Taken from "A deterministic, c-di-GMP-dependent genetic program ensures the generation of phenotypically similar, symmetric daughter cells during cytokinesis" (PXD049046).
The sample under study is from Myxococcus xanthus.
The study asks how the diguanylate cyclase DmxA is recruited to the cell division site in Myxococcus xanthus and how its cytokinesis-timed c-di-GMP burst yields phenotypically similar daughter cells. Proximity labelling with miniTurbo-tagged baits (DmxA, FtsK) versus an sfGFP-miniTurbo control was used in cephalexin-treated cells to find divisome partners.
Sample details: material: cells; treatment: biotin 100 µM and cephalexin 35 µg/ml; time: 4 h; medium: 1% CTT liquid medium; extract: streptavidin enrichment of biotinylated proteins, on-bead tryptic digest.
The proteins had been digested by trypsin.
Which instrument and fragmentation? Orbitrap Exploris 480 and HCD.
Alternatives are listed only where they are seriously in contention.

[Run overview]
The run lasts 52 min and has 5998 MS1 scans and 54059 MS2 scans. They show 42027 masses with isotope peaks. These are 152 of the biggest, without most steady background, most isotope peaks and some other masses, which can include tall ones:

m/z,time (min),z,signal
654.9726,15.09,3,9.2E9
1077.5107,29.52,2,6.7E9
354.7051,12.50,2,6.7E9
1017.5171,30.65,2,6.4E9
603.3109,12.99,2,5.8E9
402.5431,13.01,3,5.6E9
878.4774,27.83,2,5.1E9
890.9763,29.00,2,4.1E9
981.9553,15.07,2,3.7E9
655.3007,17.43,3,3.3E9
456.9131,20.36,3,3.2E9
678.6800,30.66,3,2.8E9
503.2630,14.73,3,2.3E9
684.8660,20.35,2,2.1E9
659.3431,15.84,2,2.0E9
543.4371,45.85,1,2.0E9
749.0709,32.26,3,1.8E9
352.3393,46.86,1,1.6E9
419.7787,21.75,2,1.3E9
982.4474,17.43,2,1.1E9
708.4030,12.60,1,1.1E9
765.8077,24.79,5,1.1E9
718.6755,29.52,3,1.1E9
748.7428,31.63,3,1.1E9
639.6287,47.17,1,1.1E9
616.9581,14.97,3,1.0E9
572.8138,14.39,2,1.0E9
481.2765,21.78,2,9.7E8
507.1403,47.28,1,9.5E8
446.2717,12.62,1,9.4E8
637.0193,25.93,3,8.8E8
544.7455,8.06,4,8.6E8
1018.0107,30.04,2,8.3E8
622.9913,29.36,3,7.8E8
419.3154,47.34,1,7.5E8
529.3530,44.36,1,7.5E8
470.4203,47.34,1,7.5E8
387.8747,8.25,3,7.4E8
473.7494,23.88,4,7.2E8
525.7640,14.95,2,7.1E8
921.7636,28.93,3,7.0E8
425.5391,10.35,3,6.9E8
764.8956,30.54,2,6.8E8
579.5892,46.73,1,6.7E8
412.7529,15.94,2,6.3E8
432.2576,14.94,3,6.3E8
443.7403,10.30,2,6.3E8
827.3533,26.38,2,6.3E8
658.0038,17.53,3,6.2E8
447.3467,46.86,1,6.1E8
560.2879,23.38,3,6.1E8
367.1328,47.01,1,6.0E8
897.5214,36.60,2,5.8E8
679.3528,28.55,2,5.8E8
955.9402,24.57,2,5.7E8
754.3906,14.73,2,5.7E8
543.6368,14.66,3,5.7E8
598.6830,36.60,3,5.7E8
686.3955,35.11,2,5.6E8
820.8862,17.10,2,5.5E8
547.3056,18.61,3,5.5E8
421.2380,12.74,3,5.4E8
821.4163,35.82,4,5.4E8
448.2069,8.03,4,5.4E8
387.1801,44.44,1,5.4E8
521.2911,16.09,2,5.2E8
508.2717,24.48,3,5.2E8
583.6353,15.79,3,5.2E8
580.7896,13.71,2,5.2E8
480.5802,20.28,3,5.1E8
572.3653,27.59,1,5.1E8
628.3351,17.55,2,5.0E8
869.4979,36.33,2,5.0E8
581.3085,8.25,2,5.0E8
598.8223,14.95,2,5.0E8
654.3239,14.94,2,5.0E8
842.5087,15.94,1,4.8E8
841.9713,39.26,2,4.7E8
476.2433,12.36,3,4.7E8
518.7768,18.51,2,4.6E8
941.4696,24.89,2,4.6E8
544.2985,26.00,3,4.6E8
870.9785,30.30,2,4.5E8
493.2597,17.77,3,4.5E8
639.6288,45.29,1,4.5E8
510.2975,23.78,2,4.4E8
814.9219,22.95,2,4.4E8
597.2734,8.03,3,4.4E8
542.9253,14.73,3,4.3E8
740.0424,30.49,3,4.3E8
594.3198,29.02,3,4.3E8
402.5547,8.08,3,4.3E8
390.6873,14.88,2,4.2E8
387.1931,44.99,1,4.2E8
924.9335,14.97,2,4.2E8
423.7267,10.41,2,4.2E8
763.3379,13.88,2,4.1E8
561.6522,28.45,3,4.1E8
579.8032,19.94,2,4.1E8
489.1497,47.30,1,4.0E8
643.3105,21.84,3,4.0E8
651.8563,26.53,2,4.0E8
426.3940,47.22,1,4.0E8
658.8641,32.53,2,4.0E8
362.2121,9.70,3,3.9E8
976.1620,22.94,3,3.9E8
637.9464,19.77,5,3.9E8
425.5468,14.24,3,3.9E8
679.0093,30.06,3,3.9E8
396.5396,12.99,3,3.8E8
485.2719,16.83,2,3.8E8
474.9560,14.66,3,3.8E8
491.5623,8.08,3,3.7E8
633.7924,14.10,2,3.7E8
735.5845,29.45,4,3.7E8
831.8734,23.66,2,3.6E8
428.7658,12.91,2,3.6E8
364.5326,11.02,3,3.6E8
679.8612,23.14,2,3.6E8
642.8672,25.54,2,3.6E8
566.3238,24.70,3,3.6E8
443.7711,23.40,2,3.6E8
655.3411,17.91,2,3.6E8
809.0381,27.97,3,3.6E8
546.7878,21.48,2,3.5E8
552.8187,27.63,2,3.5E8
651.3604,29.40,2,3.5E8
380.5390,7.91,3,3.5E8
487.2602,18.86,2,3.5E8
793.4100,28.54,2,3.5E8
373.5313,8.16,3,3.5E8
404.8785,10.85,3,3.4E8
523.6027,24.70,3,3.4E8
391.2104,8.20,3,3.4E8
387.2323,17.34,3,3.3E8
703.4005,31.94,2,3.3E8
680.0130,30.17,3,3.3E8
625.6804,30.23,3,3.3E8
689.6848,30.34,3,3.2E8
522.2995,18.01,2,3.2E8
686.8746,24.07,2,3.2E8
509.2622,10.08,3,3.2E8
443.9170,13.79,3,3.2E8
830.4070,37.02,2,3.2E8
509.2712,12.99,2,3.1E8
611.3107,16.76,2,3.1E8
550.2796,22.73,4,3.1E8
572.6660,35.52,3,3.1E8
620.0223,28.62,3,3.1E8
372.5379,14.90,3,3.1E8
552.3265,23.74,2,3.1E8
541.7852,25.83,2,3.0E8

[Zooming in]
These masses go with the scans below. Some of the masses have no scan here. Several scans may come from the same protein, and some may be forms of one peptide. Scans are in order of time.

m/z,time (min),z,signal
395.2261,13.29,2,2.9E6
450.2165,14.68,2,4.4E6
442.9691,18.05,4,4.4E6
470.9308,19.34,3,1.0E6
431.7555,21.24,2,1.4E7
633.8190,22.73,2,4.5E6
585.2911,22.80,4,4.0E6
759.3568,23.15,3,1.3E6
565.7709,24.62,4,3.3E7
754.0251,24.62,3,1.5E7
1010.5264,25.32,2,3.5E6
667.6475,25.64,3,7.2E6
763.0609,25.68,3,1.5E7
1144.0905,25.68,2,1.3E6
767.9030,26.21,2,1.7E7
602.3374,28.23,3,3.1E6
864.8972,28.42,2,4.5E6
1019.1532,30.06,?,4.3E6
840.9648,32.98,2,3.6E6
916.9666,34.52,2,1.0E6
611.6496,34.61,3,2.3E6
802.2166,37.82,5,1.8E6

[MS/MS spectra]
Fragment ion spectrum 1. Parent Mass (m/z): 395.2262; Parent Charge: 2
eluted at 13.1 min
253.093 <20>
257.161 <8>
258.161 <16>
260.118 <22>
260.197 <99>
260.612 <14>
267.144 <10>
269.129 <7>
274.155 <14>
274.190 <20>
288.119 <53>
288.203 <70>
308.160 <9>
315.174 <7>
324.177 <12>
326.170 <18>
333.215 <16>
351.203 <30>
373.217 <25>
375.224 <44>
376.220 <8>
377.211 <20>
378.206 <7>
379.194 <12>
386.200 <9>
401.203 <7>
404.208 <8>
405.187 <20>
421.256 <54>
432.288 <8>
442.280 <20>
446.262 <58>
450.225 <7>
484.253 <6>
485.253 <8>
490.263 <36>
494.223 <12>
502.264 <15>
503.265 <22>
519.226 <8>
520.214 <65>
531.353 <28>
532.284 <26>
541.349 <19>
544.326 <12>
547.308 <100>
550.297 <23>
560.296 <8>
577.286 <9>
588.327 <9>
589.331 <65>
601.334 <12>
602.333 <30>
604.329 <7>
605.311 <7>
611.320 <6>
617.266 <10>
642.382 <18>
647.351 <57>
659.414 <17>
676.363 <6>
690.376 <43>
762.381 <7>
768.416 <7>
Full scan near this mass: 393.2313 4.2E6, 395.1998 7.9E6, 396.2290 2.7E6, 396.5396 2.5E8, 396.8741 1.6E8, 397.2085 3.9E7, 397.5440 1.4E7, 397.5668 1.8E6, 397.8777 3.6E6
Peaks accounted for:
- 288.20: y2
- 490.26: y4
- 589.33: y5
- 690.38: y6
- 386.20: y3-NH3
Possible sequences:
* VTVSDLR 95%
Likely interfering peptide: QGVHDPEFVR, 3+, precursor 395.20. Ions: y2 274.19, y3 421.26, y4 550.30, y5 647.35, y6 762.38

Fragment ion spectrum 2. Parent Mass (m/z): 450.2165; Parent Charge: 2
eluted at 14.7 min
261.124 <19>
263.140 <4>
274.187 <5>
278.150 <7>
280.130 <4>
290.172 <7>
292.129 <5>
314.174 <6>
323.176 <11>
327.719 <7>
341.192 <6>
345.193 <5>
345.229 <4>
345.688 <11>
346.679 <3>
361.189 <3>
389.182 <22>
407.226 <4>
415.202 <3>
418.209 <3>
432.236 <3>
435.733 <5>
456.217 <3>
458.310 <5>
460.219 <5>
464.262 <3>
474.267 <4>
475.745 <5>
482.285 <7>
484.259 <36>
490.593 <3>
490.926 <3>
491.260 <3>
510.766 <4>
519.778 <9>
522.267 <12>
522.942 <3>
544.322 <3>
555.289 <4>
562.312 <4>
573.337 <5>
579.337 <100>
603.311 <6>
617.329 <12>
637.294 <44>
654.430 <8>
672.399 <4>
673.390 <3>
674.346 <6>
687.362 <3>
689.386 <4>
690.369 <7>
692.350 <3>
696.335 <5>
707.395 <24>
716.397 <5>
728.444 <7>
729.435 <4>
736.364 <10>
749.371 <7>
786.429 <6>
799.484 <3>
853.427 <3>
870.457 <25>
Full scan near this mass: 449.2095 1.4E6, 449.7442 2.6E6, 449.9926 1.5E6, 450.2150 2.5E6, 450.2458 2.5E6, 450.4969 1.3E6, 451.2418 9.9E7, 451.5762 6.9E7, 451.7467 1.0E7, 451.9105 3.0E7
Peaks accounted for:
- 522.27: y4
- 637.29: y5
- 736.36: y6
- 263.14: b2
Possible sequences:
* YVDAFER 90%
Likely interfering peptide: TKPHVNVGTIGHVDHGK, 4+, precursor 449.74. Ions: y3 341.19, y4 456.22, b4 464.26, y5 555.29, y6 692.35, y7 749.37

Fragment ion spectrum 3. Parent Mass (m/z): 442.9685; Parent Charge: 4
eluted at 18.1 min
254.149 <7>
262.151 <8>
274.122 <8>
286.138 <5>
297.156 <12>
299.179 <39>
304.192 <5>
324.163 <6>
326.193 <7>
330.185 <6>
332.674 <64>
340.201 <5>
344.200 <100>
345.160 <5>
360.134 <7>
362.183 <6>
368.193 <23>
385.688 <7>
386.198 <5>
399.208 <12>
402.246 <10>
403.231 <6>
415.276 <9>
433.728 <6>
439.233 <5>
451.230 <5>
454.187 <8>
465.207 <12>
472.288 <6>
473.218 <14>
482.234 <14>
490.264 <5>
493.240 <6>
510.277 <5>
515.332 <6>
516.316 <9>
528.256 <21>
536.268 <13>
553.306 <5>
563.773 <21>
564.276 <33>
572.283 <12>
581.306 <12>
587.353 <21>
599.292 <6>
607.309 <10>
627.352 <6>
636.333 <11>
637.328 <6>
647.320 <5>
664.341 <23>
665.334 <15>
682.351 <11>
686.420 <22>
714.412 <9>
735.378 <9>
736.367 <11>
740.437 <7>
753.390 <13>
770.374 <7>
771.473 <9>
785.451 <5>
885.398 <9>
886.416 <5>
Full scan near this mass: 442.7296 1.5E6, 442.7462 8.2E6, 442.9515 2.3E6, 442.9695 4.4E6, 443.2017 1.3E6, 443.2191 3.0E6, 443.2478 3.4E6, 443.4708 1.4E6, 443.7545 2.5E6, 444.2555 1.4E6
Peaks accounted for:
- 262.15: y2
- 399.21: y3
- 536.27: y4
- 607.31: y5
- 770.37: y6
- 385.69: y6(2+)
- 885.40: y7
- 528.26: y9(2+)
- 563.77: y10(2+)
- 599.29: y11(2+)
- 274.12: b2
- 345.16: b3
- 473.22: b4
- 572.28: b5
Possible sequences:
* IC[Carbamidomethyl]AQVAAGLDYAHHSR 99%
Likely interfering peptide: GPAAANVTAL, 2+, precursor 442.75. Ions: b4 297.16, b5 368.19, b6 482.23, b7 581.31, b8 682.35, b9 753.39

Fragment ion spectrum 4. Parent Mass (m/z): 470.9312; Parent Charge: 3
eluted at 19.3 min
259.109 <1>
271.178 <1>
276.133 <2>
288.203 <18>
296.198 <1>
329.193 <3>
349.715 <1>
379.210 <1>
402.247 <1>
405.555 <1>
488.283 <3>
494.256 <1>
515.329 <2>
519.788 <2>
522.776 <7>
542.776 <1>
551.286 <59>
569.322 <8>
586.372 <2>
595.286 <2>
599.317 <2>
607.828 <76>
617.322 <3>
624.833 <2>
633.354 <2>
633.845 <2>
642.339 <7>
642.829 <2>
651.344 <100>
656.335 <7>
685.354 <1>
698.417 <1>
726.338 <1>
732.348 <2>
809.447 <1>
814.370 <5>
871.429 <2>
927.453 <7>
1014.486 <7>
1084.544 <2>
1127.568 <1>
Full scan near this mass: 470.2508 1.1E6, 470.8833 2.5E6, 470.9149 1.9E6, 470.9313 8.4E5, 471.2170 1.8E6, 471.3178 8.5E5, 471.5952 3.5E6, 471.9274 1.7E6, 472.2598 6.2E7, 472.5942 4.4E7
Peaks accounted for:
- 402.25: y3
- 515.33: y4
- 586.37: y5
- 607.83: y11(2+)
- 405.56: y11(3+)
- 726.34: b7
- 599.32: y11-NH3(2+)
Possible sequences:
* VPQSDAQVALLNR 75%
* VPQSDAQVALNLR 5%
* another sequence or form 20%

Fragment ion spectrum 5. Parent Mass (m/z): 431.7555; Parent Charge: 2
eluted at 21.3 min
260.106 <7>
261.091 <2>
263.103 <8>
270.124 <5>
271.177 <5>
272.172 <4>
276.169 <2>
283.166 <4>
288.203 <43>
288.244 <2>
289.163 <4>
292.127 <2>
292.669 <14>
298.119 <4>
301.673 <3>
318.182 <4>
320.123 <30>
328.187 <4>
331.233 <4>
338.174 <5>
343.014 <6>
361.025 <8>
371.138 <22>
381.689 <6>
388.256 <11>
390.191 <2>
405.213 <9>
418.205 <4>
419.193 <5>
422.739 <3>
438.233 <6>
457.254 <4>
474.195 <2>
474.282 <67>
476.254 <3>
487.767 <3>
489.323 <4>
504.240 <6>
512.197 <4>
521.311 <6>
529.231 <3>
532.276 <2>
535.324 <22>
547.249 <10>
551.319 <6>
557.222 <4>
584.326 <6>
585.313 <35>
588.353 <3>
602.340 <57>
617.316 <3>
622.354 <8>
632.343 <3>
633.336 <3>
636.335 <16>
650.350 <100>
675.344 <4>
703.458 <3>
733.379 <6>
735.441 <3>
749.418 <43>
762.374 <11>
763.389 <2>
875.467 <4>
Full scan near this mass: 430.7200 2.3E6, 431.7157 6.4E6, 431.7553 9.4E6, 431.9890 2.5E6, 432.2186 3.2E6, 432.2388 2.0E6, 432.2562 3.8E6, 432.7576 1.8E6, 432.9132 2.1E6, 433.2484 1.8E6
Peaks accounted for:
- 331.23: y3
- 388.26: y4
- 535.32: y5
- 650.35: y6
- 749.42: y7
- 328.19: b3
- 532.28: b5
- 632.34: y6-H2O
- 318.18: internal FGI
- 320.12: internal DFG
- 419.19: internal VDFG
Possible sequences:
* LVDFGIAK 95%
Likely interfering peptide: FKAQIYVLSKEEGGR, 4+, precursor 431.99. Ions: b2 276.17, y3 289.16, y4 418.21, y5 547.25, b5 588.35, y6 675.34, y7 762.37

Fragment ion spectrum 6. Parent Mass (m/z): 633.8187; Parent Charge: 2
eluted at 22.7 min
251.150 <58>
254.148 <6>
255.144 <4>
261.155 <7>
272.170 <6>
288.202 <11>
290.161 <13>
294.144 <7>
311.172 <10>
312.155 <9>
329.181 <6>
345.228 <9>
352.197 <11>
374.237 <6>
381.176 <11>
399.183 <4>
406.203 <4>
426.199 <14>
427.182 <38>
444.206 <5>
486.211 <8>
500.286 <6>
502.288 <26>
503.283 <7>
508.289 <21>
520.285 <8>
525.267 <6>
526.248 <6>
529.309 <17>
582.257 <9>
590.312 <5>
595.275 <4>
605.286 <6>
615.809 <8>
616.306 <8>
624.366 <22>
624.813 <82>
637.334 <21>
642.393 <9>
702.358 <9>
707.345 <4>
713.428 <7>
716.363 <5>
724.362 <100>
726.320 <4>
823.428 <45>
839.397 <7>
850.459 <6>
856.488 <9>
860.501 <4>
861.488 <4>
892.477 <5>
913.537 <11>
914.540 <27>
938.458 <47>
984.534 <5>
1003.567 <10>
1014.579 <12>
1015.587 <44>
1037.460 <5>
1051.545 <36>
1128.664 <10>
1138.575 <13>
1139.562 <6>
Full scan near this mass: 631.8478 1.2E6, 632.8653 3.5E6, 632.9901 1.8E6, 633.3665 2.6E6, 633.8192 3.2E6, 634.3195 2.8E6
Peaks accounted for:
- 345.23: y3
- 508.29: y4
- 637.33: y5
- 724.36: y6
- 823.43: y7
- 938.46: y8
- 1051.55: y9
- 1138.58: y10
- 329.18: b3
- 444.21: b4
- 707.35: y6-NH3
- 311.17: b3-H2O
- 312.16: b3-NH3
- 426.20: b4-H2O
- 427.18: b4-NH3
- 525.27: b5-H2O
- 526.25: b5-NH3
- 624.81: precursor-H2O(2+)
Possible sequences:
* QSLDVSEYIGR 99%
Likely interfering peptide: HLTPTVLELGGK, 2+, precursor 632.87. Ions: b2 251.15, y3 261.16, b3 352.20, y4 374.24, y5 503.28, y9 913.54, y10 1014.58

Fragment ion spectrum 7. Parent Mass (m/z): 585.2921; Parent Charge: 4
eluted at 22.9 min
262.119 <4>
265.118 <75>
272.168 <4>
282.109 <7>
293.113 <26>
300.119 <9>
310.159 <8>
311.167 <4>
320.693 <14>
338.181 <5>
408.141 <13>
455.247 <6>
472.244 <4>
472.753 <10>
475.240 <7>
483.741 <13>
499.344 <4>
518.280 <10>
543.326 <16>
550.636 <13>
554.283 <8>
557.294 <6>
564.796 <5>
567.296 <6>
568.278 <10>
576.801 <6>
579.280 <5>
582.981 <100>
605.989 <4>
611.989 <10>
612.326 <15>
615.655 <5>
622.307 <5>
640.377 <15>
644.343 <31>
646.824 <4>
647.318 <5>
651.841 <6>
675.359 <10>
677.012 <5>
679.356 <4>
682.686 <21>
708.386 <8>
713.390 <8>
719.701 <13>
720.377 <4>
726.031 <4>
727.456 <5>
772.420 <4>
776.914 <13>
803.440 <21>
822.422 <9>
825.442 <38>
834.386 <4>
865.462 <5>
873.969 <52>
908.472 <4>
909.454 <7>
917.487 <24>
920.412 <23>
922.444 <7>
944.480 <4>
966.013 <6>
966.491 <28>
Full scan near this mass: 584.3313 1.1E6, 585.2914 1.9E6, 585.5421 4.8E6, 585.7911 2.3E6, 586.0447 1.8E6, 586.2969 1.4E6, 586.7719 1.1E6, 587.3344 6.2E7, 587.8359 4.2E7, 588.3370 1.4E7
Peaks accounted for:
- 543.33: y5
- 272.17: y5(2+)
- 640.38: y6
- 320.69: y6(2+)
- 803.44: y7
- 651.84: y11(2+)
- 708.39: y12(2+)
- 776.91: y13(2+)
- 518.28: y13(3+)
- 825.44: y14(2+)
- 550.64: y14(3+)
- 873.97: y15(2+)
- 582.98: y15(3+)
- 917.49: y16(2+)
- 611.99: y16(3+)
- 966.01: y17(2+)
- 644.34: y17(3+)
- 682.69: y18(3+)
- 293.11: b2
- 408.14: b3
- 865.46: y15-NH3(2+)
- 908.47: y16-H2O(2+)
- 265.12: a2
- 282.11: internal DPS-H2O
- 300.12: internal DPS
- 612.33: y16(3+) iso1
Possible sequences:
* YEDPSPPHLIRDDYPPALSR 99%

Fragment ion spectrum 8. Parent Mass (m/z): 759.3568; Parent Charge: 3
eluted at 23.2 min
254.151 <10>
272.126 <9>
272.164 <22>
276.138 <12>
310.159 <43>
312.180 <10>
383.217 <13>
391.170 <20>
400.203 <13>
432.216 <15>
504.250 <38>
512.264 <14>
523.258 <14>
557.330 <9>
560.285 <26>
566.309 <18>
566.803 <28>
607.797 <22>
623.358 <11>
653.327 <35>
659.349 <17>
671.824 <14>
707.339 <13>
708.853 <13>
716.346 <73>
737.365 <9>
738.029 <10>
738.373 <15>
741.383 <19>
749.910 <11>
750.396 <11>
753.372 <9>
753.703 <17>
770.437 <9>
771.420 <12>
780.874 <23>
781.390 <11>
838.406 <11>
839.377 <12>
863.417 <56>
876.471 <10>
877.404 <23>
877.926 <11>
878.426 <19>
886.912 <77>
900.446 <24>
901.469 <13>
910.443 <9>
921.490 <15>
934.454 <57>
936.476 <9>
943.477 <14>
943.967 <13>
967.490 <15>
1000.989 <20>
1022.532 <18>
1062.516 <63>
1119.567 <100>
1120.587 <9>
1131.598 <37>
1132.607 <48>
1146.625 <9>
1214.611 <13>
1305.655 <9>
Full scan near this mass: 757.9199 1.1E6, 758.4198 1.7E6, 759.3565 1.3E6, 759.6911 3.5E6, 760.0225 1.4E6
Peaks accounted for:
- 312.18: y2
- 383.22: y3
- 512.26: y4
- 716.35: y6
- 863.42: y7
- 432.22: y7(2+)
- 934.45: y8
- 1062.52: y9
- 708.85: y10(2+)
- 737.37: y11(2+)
- 838.41: y13(2+)
- 886.91: y14(2+)
- 943.48: y15(2+)
- 1000.99: y16(2+)
- 276.14: b2
- 391.17: b3
- 504.25: b4
- 671.82: b10(2+)
- 707.34: b11(2+)
- 780.87: b12(2+)
- 523.26: y9-NH3(2+)
- 877.93: y14-H2O(2+)
- 738.03: precursor-CH4SO(3+)
- 753.37: precursor-H2O(3+)
- 839.38: internal PDSGK[Biotin]Q
- 753.70: precursor-H2O(3+) iso1
- 878.43: y14-H2O(2+) iso1
Possible sequences:
* M[Oxidation]KDLPDSGK[Biotin]QAFGFEAHR 90%

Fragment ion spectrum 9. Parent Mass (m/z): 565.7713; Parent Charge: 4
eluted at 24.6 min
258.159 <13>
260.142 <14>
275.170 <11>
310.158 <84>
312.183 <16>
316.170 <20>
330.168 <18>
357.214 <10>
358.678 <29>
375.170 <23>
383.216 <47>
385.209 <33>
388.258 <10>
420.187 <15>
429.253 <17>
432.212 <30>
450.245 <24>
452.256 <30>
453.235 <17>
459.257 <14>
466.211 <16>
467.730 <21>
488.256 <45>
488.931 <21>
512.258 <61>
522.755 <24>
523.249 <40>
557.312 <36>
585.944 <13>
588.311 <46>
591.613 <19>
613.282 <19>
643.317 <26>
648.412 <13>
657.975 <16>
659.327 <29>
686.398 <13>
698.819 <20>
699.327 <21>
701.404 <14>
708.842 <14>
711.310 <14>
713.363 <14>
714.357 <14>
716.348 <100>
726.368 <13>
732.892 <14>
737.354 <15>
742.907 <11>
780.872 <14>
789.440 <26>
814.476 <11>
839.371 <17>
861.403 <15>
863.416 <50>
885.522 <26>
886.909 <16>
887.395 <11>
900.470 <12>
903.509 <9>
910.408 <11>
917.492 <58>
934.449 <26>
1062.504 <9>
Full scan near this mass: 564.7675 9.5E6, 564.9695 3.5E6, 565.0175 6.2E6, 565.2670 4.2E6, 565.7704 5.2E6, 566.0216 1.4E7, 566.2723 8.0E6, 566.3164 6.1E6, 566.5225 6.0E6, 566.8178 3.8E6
Compared with scan 8, this peptide measures about 15.99 Da lighter. Shared peaks include that scan's y6, y7, y7(2+), y8, y9, y10(2+), y11(2+) and y14(2+). Shifted by that mass, divided by the ion's charge: that scan's b2 to 260.14, b3 to 375.17, b4 to 488.26, b11(2+) to 699.33.
Peaks accounted for:
- 312.18: y2
- 383.22: y3
- 512.26: y4
- 659.33: y5
- 330.17: y5(2+)
- 716.35: y6
- 358.68: y6(2+)
- 863.42: y7
- 432.21: y7(2+)
- 934.45: y8
- 467.73: y8(2+)
- 1062.50: y9
- 708.84: y10(2+)
- 737.35: y11(2+)
- 780.87: y12(2+)
- 886.91: y14(2+)
- 591.61: y14(3+)
- 260.14: b2
- 375.17: b3
- 488.26: b4
- 699.33: b11(2+)
- 522.76: y9-H2O(2+)
- 523.25: y9-NH3(2+)
- 357.21: internal KDL
- 711.31: internal PDSGK[Biotin]
- 839.37: internal PDSGK[Biotin]Q
Possible sequences:
* MKDLPDSGK[Biotin]QAFGFEAHR 90%

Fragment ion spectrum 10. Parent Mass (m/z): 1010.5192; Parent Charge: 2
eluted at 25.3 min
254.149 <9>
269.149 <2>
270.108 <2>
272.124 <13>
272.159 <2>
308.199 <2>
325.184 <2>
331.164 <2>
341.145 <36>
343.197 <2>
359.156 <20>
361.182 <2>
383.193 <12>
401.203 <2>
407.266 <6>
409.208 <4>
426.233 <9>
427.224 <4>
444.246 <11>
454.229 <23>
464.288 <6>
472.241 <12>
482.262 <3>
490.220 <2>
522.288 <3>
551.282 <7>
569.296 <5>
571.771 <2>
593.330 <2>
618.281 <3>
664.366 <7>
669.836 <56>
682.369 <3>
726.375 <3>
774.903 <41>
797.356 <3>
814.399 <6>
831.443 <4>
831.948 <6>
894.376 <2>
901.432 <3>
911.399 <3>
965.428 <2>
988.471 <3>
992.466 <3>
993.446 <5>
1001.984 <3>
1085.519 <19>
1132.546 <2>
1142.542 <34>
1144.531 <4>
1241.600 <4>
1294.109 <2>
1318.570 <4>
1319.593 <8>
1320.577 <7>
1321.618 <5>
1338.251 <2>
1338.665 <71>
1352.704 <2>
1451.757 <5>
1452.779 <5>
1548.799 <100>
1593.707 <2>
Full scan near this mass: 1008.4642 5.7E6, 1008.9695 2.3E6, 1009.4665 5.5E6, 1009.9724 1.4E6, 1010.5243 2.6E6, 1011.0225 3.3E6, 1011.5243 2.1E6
Peaks accounted for:
- 361.18: y3
- 490.22: y4
- 618.28: y5
- 814.40: y7
- 901.43: y8
- 988.47: y9
- 1085.52: y10
- 1142.54: y11
- 571.77: y11(2+)
- 1241.60: y12
- 1338.67: y13
- 669.84: y13(2+)
- 1451.76: y14
- 726.38: y14(2+)
- 1548.80: y15
- 774.90: y15(2+)
- 831.44: y16(2+)
- 272.12: b3
- 359.16: b4
- 472.24: b5
- 569.30: b6
- 682.37: b7
- 1321.62: y13-NH3
- 341.15: b4-H2O
- 454.23: b5-H2O
- 551.28: b6-H2O
- 664.37: b7-H2O
- 444.25: a5
- 254.15: internal PVG
- 272.16: internal ASI
- 308.20: internal PLP
- 325.18: internal PVQ
- 401.20: internal EASI
- 407.27: internal PLPV
- 464.29: internal PLPVG
- 831.95: y16(2+) iso1
Possible sequences:
* AEASIPLPVGPSSPVQEGER 99%

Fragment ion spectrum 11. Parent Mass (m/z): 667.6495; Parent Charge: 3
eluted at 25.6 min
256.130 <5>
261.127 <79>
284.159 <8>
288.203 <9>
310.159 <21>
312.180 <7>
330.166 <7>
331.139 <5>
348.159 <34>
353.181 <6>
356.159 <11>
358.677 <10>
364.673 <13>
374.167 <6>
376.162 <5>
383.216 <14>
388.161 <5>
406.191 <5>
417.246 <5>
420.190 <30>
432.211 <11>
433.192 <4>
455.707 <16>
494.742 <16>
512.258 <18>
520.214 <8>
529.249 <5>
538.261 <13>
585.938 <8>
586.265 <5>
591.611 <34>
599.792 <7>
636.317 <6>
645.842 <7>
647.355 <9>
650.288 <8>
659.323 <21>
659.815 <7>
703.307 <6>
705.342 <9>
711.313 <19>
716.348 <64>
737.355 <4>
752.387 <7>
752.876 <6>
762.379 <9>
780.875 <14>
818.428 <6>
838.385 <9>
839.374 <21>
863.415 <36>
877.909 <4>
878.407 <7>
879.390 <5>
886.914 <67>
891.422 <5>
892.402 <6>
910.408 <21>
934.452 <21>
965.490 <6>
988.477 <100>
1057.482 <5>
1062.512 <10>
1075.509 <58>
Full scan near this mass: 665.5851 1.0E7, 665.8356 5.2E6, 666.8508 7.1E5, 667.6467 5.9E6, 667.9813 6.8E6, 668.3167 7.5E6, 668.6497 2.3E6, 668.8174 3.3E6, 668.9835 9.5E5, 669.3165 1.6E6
Compared with scan 9, this peptide measures about 259.13 Da lighter. Recurring here: that scan's y7, y7(2+), y8, y9, y11(2+), y12(2+), y14(2+) and y14(3+).
Peaks accounted for:
- 312.18: y2
- 383.22: y3
- 512.26: y4
- 659.32: y5
- 330.17: y5(2+)
- 716.35: y6
- 358.68: y6(2+)
- 863.42: y7
- 432.21: y7(2+)
- 934.45: y8
- 1062.51: y9
- 737.36: y11(2+)
- 780.88: y12(2+)
- 838.39: y13(2+)
- 886.91: y14(2+)
- 591.61: y14(3+)
- 877.91: y14-H2O(2+)
- 878.41: y14-NH3(2+)
- 711.31: internal PDSGK[Biotin]
- 839.37: internal PDSGK[Biotin]Q
Possible sequences:
* DLPDSGK[Biotin]QAFGFEAHR 90%

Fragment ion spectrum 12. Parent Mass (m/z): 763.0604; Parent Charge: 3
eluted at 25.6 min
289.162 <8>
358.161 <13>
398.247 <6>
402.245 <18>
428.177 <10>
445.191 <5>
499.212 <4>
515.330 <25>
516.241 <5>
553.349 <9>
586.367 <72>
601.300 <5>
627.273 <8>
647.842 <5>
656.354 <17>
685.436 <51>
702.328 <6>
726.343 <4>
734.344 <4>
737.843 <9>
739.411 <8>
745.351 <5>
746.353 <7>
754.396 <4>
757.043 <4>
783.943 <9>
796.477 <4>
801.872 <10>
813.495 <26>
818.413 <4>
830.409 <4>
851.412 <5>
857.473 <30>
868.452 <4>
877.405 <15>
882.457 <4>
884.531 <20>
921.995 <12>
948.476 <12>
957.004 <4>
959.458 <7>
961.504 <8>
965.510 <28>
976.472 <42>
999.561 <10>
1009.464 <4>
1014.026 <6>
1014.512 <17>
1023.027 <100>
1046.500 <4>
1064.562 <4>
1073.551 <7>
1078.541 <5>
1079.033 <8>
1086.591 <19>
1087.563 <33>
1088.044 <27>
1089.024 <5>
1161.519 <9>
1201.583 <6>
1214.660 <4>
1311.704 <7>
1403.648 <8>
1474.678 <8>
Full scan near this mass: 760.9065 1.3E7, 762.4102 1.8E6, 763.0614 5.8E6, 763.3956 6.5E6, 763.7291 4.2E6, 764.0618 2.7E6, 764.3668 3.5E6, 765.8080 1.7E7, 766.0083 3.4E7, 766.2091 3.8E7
Peaks accounted for:
- 289.16: y2
- 402.25: y3
- 515.33: y4
- 586.37: y5
- 685.44: y6
- 813.50: y7
- 884.53: y8
- 999.56: y9
- 1086.59: y10
- 1214.66: y11
- 1311.70: y12
- 656.35: y12(2+)
- 783.94: y14(2+)
- 857.47: y15(2+)
- 922.00: y16(2+)
- 965.51: y17(2+)
- 1023.03: y18(2+)
- 358.16: b3
- 445.19: b4
- 877.41: b7
- 976.47: b8
- 1201.58: b10
- 601.30: b10(2+)
- 1403.65: b12
- 702.33: b12(2+)
- 1474.68: b13
- 737.84: b13(2+)
- 801.87: b14(2+)
- 851.41: b15(2+)
- 647.84: y12-NH3(2+)
- 957.00: y17-NH3(2+)
- 1014.03: y18-H2O(2+)
- 1014.51: y18-NH3(2+)
- 1078.54: y19-H2O(2+)
- 1079.03: y19-NH3(2+)
- 959.46: b8-NH3
- 948.48: a8
- 428.18: internal PQSD
- 499.21: internal PQSDA
- 627.27: internal PQSDAQ
Possible sequences:
* LEDSEFRVPQSDAQVALLNR 99%

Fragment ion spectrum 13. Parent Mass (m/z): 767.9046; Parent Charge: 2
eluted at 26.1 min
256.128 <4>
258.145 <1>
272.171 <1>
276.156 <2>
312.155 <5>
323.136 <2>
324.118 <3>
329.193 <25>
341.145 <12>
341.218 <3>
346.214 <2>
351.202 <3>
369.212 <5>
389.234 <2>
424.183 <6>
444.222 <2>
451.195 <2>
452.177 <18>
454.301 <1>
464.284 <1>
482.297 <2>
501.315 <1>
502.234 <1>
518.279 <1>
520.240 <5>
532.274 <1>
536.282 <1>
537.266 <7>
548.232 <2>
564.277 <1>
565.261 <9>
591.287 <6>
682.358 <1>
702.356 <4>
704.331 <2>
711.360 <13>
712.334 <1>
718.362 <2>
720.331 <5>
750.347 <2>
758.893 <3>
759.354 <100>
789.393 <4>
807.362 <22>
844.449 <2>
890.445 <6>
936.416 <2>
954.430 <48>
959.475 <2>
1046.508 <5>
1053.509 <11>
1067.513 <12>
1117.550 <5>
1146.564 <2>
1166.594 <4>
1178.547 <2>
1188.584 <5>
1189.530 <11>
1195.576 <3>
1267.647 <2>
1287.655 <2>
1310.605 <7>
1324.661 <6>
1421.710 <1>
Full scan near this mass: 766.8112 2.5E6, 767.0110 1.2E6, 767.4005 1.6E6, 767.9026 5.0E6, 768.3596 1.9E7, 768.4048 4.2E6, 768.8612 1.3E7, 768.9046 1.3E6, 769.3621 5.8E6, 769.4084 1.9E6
Peaks accounted for:
- 276.16: y2
- 518.28: y4
- 718.36: y6
- 789.39: y7
- 890.45: y8
- 1053.51: y9
- 1166.59: y10
- 1267.65: y11
- 1324.66: y12
- 1421.71: y13
- 711.36: y13(2+)
- 369.21: b4
- 482.30: b5
- 1146.56: b11
- 258.15: y2-H2O
- 702.36: y13-H2O(2+)
- 351.20: b4-H2O
- 464.28: b5-H2O
- 341.22: a4
- 454.30: a5
- 758.89: precursor-H2O(2+)
Possible sequences:
* LPGTIYTAAEEIEK 99%
Likely interfering peptide: QPDQIFSEFDGPR, 2+, precursor 768.36. Ions: y2 272.17, y3 329.19, b3 341.15, y4 444.22, y5 591.29, y6 720.33, y7 807.36, y8 954.43, y9 1067.51, y10 1195.58, y11 1310.61

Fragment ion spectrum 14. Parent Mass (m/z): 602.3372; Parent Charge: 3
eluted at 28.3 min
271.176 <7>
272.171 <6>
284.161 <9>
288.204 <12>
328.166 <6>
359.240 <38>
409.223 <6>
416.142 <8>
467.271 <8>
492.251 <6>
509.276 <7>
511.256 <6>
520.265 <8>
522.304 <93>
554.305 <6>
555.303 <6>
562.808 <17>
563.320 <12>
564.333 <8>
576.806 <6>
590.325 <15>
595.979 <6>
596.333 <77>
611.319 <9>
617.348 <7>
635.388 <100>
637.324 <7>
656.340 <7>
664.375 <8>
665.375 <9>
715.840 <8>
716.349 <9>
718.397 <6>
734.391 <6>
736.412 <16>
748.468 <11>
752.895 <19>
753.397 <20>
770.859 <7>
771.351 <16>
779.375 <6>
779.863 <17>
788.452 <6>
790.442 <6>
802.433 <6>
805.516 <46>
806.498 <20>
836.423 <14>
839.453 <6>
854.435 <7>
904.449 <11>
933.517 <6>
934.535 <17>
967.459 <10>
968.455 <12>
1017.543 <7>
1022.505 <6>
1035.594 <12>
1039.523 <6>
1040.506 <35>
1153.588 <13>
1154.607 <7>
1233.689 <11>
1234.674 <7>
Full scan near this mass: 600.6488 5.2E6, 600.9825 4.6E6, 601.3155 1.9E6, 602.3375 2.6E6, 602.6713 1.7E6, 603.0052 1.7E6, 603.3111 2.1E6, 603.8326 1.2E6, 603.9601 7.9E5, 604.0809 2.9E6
Peaks accounted for:
- 288.20: y2
- 359.24: y3
- 522.30: y4
- 635.39: y5
- 748.47: y6
- 934.54: y8
- 1035.59: y9
- 1233.69: y11
- 617.35: y11(2+)
- 790.44: y14(2+)
- 271.18: y2-NH3
- 788.45: y7-NH3
- 554.31: b5-H2O
- 555.30: b5-NH3
- 753.40: b7-NH3
- 854.44: b8-NH3
- 492.25: b9-NH3(2+)
- 1039.52: b10-H2O
- 1040.51: b10-NH3
- 520.27: b10-H2O(2+)
- 1153.59: b11-NH3
- 576.81: b11-H2O(2+)
- 596.33: precursor-H2O(3+)
Possible sequences:
* QPFAKPTTEGILYAIR 99%

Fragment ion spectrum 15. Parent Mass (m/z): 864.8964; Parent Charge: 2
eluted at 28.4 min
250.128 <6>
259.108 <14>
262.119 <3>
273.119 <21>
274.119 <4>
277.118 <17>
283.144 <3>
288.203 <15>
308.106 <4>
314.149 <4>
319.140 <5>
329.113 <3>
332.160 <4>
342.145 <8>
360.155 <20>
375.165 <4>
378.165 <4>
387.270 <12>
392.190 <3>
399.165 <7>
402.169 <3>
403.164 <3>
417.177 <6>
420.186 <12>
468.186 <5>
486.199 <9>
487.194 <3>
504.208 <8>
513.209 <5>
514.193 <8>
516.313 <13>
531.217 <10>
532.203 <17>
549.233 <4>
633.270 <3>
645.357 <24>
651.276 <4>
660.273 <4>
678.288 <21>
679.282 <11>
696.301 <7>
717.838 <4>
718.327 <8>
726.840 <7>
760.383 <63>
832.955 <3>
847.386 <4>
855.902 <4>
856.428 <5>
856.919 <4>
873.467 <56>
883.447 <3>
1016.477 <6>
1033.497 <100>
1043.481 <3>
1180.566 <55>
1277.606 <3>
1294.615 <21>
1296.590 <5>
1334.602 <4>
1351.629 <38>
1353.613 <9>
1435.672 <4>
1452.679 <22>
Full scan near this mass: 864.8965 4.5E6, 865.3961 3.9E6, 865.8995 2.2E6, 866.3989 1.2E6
Peaks accounted for:
- 288.20: y2
- 387.27: y3
- 516.31: y4
- 645.36: y5
- 760.38: y6
- 873.47: y7
- 1033.50: y8
- 1180.57: y9
- 1294.62: y10
- 1351.63: y11
- 1452.68: y12
- 726.84: y12(2+)
- 277.12: b2
- 378.17: b3
- 549.23: b5
- 696.30: b6
- 1016.48: y8-NH3
- 1334.60: y11-NH3
- 717.84: y12-H2O(2+)
- 718.33: y12-NH3(2+)
- 259.11: b2-H2O
- 360.16: b3-H2O
- 417.18: b4-H2O
- 531.22: b5-H2O
- 532.20: b5-NH3
- 678.29: b6-H2O
- 262.12: internal NF
- 273.12: internal TGN
- 308.11: internal FC[Carbamidomethyl]
- 319.14: internal GNF
- 420.19: internal FTGN
Possible sequences:
* EFTGNFC[Carbamidomethyl]IDEEVLR 99%

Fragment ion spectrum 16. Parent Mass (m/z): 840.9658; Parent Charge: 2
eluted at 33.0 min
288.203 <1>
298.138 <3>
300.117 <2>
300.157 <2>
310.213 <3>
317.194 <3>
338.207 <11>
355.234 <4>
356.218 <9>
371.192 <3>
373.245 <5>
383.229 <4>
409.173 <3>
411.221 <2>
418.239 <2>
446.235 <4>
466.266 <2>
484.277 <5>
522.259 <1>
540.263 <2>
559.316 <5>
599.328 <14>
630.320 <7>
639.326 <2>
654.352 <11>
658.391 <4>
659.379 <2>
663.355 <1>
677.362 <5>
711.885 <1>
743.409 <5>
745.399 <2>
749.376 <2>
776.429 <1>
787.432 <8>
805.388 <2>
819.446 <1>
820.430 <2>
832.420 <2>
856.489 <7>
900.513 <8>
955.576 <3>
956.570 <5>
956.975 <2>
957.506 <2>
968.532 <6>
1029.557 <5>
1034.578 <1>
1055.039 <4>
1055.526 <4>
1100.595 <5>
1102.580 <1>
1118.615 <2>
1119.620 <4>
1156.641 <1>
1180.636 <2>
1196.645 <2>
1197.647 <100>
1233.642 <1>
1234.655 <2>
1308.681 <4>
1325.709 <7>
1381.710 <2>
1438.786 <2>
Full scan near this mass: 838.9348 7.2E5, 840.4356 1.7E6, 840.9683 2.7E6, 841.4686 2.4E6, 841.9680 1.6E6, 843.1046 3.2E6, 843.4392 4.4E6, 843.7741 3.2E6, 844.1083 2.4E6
Peaks accounted for:
- 317.19: y3
- 446.24: y4
- 559.32: y5
- 658.39: y6
- 787.43: y7
- 900.51: y8
- 1029.56: y9
- 1100.60: y10
- 1197.65: y11
- 599.33: y11(2+)
- 1325.71: y12
- 663.36: y12(2+)
- 1438.79: y13
- 356.22: b3
- 484.28: b4
- 1180.64: y11-NH3
- 1308.68: y12-NH3
- 654.35: y12-H2O(2+)
- 338.21: b3-H2O
- 466.27: b4-H2O
- 298.14: internal PAE
- 355.23: internal LLQ
- 411.22: internal PAEL
- 540.26: internal PAELE
Possible sequences:
* ELLQPAELEVLEAAR 99%
Likely interfering peptide: GLEFDYVILPDATAR, 2+, precursor 840.43. Ions: b3 300.16, y4 418.24, y6 630.32, y7 743.41, y8 856.49, y10 1118.62, y11 1233.64

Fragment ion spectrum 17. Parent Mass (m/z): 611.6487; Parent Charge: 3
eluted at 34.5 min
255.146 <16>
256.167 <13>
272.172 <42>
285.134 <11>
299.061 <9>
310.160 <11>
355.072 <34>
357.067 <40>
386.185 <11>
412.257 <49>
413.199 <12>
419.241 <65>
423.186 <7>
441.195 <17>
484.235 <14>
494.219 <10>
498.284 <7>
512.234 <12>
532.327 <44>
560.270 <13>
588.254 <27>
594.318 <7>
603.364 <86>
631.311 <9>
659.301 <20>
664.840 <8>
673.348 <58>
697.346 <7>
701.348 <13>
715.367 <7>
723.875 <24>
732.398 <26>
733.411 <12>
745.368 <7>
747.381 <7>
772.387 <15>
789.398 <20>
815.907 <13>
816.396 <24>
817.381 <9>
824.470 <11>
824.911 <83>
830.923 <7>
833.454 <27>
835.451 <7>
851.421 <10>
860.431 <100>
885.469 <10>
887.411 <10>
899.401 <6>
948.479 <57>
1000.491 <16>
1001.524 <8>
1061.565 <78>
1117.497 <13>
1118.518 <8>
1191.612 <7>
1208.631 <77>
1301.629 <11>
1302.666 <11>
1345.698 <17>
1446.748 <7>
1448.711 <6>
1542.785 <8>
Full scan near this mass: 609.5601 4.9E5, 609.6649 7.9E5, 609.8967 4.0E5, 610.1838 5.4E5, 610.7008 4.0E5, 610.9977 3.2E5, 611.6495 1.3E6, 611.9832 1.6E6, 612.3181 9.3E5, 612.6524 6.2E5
Peaks accounted for:
- 272.17: y2
- 419.24: y3
- 532.33: y4
- 603.36: y5
- 732.40: y6
- 833.45: y7
- 948.48: y8
- 1061.57: y9
- 1208.63: y10
- 1345.70: y11
- 673.35: y11(2+)
- 1446.75: y12
- 723.88: y12(2+)
- 789.40: y13(2+)
- 824.91: y14(2+)
- 860.43: y15(2+)
- 256.17: b3
- 772.39: b7
- 885.47: b8
- 1000.49: b9
- 1301.63: b12
- 255.15: y2-NH3
- 715.37: y6-NH3
- 1191.61: y10-NH3
- 664.84: y11-NH3(2+)
- 815.91: y14-H2O(2+)
- 816.40: y14-NH3(2+)
- 851.42: y15-H2O(2+)
- 285.13: internal HF
- 386.19: internal THF
- 441.20: internal AMTH
Possible sequences:
* IAAMTHFLDTEALFPR 99%

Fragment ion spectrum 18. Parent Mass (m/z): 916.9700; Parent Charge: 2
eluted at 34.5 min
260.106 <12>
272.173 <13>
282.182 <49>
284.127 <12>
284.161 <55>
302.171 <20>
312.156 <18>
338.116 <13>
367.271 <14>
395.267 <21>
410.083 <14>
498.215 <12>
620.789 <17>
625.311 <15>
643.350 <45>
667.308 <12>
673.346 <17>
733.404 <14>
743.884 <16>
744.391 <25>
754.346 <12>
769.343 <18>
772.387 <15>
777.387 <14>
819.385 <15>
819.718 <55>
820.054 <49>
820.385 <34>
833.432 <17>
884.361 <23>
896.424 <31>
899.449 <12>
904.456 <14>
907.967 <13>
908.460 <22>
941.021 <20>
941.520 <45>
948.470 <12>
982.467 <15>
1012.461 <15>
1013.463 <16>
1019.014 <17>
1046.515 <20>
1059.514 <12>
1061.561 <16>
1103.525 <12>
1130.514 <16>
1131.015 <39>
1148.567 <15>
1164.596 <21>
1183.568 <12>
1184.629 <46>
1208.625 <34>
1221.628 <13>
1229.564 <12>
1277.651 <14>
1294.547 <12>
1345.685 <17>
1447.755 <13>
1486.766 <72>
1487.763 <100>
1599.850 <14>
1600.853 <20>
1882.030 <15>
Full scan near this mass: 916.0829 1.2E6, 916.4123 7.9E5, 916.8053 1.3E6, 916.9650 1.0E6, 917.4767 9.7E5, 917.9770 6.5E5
The same neutral mass as scan 17, in a different charge state and at about the same time. Recurring here: that scan's b7, y2, y8, y9, y10, y11 and y11(2+).
Peaks accounted for:
- 272.17: y2
- 948.47: y8
- 1061.56: y9
- 1208.63: y10
- 1345.69: y11
- 673.35: y11(2+)
- 625.31: b6
- 772.39: b7
- 982.47: b9-H2O
- 907.97: precursor-H2O(2+)
- 908.46: precursor-NH3(2+)
Possible sequences:
* IAAMTHFLDTEALFPR 90%

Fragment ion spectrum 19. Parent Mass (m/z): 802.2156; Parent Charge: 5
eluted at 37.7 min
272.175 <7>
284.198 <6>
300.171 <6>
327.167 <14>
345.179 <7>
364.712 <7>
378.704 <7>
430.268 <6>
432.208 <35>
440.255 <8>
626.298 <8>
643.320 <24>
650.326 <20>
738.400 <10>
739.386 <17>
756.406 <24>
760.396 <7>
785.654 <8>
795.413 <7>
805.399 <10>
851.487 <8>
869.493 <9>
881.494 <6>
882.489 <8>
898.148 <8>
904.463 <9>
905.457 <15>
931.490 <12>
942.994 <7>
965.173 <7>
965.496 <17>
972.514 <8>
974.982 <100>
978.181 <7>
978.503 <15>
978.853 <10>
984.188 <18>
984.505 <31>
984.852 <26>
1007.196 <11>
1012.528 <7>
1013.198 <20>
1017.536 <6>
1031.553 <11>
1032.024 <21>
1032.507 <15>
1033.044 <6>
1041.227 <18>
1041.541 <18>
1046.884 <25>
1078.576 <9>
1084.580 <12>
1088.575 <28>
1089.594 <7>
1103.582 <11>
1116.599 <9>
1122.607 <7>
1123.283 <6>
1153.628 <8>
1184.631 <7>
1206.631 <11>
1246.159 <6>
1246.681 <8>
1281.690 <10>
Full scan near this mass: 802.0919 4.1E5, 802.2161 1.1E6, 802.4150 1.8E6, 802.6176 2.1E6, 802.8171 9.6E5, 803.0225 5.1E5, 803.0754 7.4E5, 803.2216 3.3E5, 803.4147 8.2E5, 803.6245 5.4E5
Peaks accounted for: no assignments
Possible sequences: no confident match

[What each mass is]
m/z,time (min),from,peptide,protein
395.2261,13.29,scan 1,VTVSDLR,"RNA polymerase sigma-70 factor, ECF subfamily (Q1CZI0)"
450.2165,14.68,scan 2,YVDAFER,"RNA polymerase sigma-70 factor, ECF subfamily (Q1CZI0)"
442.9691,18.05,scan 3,IC[Carbamidomethyl]AQVAAGLDYAHHSR,non-specific serine/threonine protein kinase (Q1D958)
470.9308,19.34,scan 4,VPQSDAQVALLNR (uncertain),"RNA polymerase sigma-70 factor, ECF subfamily (Q1CZI0), if the peptide is right"
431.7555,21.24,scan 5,LVDFGIAK,non-specific serine/threonine protein kinase (Q1D958)
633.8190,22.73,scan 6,QSLDVSEYIGR,non-specific serine/threonine protein kinase (Q1D958)
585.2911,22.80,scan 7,YEDPSPPHLIRDDYPPALSR,non-specific serine/threonine protein kinase (Q1D958)
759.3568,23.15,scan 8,M[Oxidation]KDLPDSGK[Biotin]QAFGFEAHR,"RNA polymerase sigma-70 factor, ECF subfamily (Q1CZI0)"
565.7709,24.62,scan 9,MKDLPDSGK[Biotin]QAFGFEAHR,"RNA polymerase sigma-70 factor, ECF subfamily (Q1CZI0)"
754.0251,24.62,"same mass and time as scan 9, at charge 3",MKDLPDSGK[Biotin]QAFGFEAHR,"RNA polymerase sigma-70 factor, ECF subfamily (Q1CZI0)"
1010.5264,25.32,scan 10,AEASIPLPVGPSSPVQEGER,Tetratricopeptide repeat protein (Q9S480)
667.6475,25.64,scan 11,DLPDSGK[Biotin]QAFGFEAHR,"RNA polymerase sigma-70 factor, ECF subfamily (Q1CZI0)"
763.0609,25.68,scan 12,LEDSEFRVPQSDAQVALLNR,"RNA polymerase sigma-70 factor, ECF subfamily (Q1CZI0)"
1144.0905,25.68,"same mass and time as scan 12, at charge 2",LEDSEFRVPQSDAQVALLNR,"RNA polymerase sigma-70 factor, ECF subfamily (Q1CZI0)"
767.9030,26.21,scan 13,LPGTIYTAAEEIEK,"Oxidoreductase, short chain dehydrogenase/reductase family (Q1CW00)"
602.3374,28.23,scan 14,QPFAKPTTEGILYAIR,non-specific serine/threonine protein kinase (Q1D958)
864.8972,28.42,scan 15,EFTGNFC[Carbamidomethyl]IDEEVLR,"Oxidoreductase, short chain dehydrogenase/reductase family (Q1CW00)"
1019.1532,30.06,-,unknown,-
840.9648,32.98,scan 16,ELLQPAELEVLEAAR,Tetratricopeptide repeat protein (Q9S480)
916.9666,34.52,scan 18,IAAMTHFLDTEALFPR,"RNA polymerase sigma-70 factor, ECF subfamily (Q1CZI0)"
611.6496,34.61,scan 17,IAAMTHFLDTEALFPR,"RNA polymerase sigma-70 factor, ECF subfamily (Q1CZI0)"
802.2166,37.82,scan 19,unknown,-

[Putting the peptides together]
- Scans 1, 2, 8, 9, 11, 12, 17 and 18: 6 peptides of RNA polymerase sigma-70 factor, ECF subfamily (MXAN_6058, Q1CZI0). These scans cover residues 2-19, 184-217 and 302-317 of its 326 residues. Scan 4 may belong here too.
- Scans 3, 5, 6, 7 and 14: 5 peptides of non-specific serine/threonine protein kinase (MXAN_2596, Q1D958). These scans cover residues 141-156, 185-192, 243-278 and 313-323 of its 841 residues.
- Scans 10 and 16: 2 peptides of Tetratricopeptide repeat protein (HNV28_24160, Q9S480). These scans cover residues 51-85 of its 160 residues.
- Scans 13 and 15: 2 peptides of Oxidoreductase, short chain dehydrogenase/reductase family (MXAN_7310, Q1CW00). These scans cover residues 46-59 and 236-249 of its 273 residues.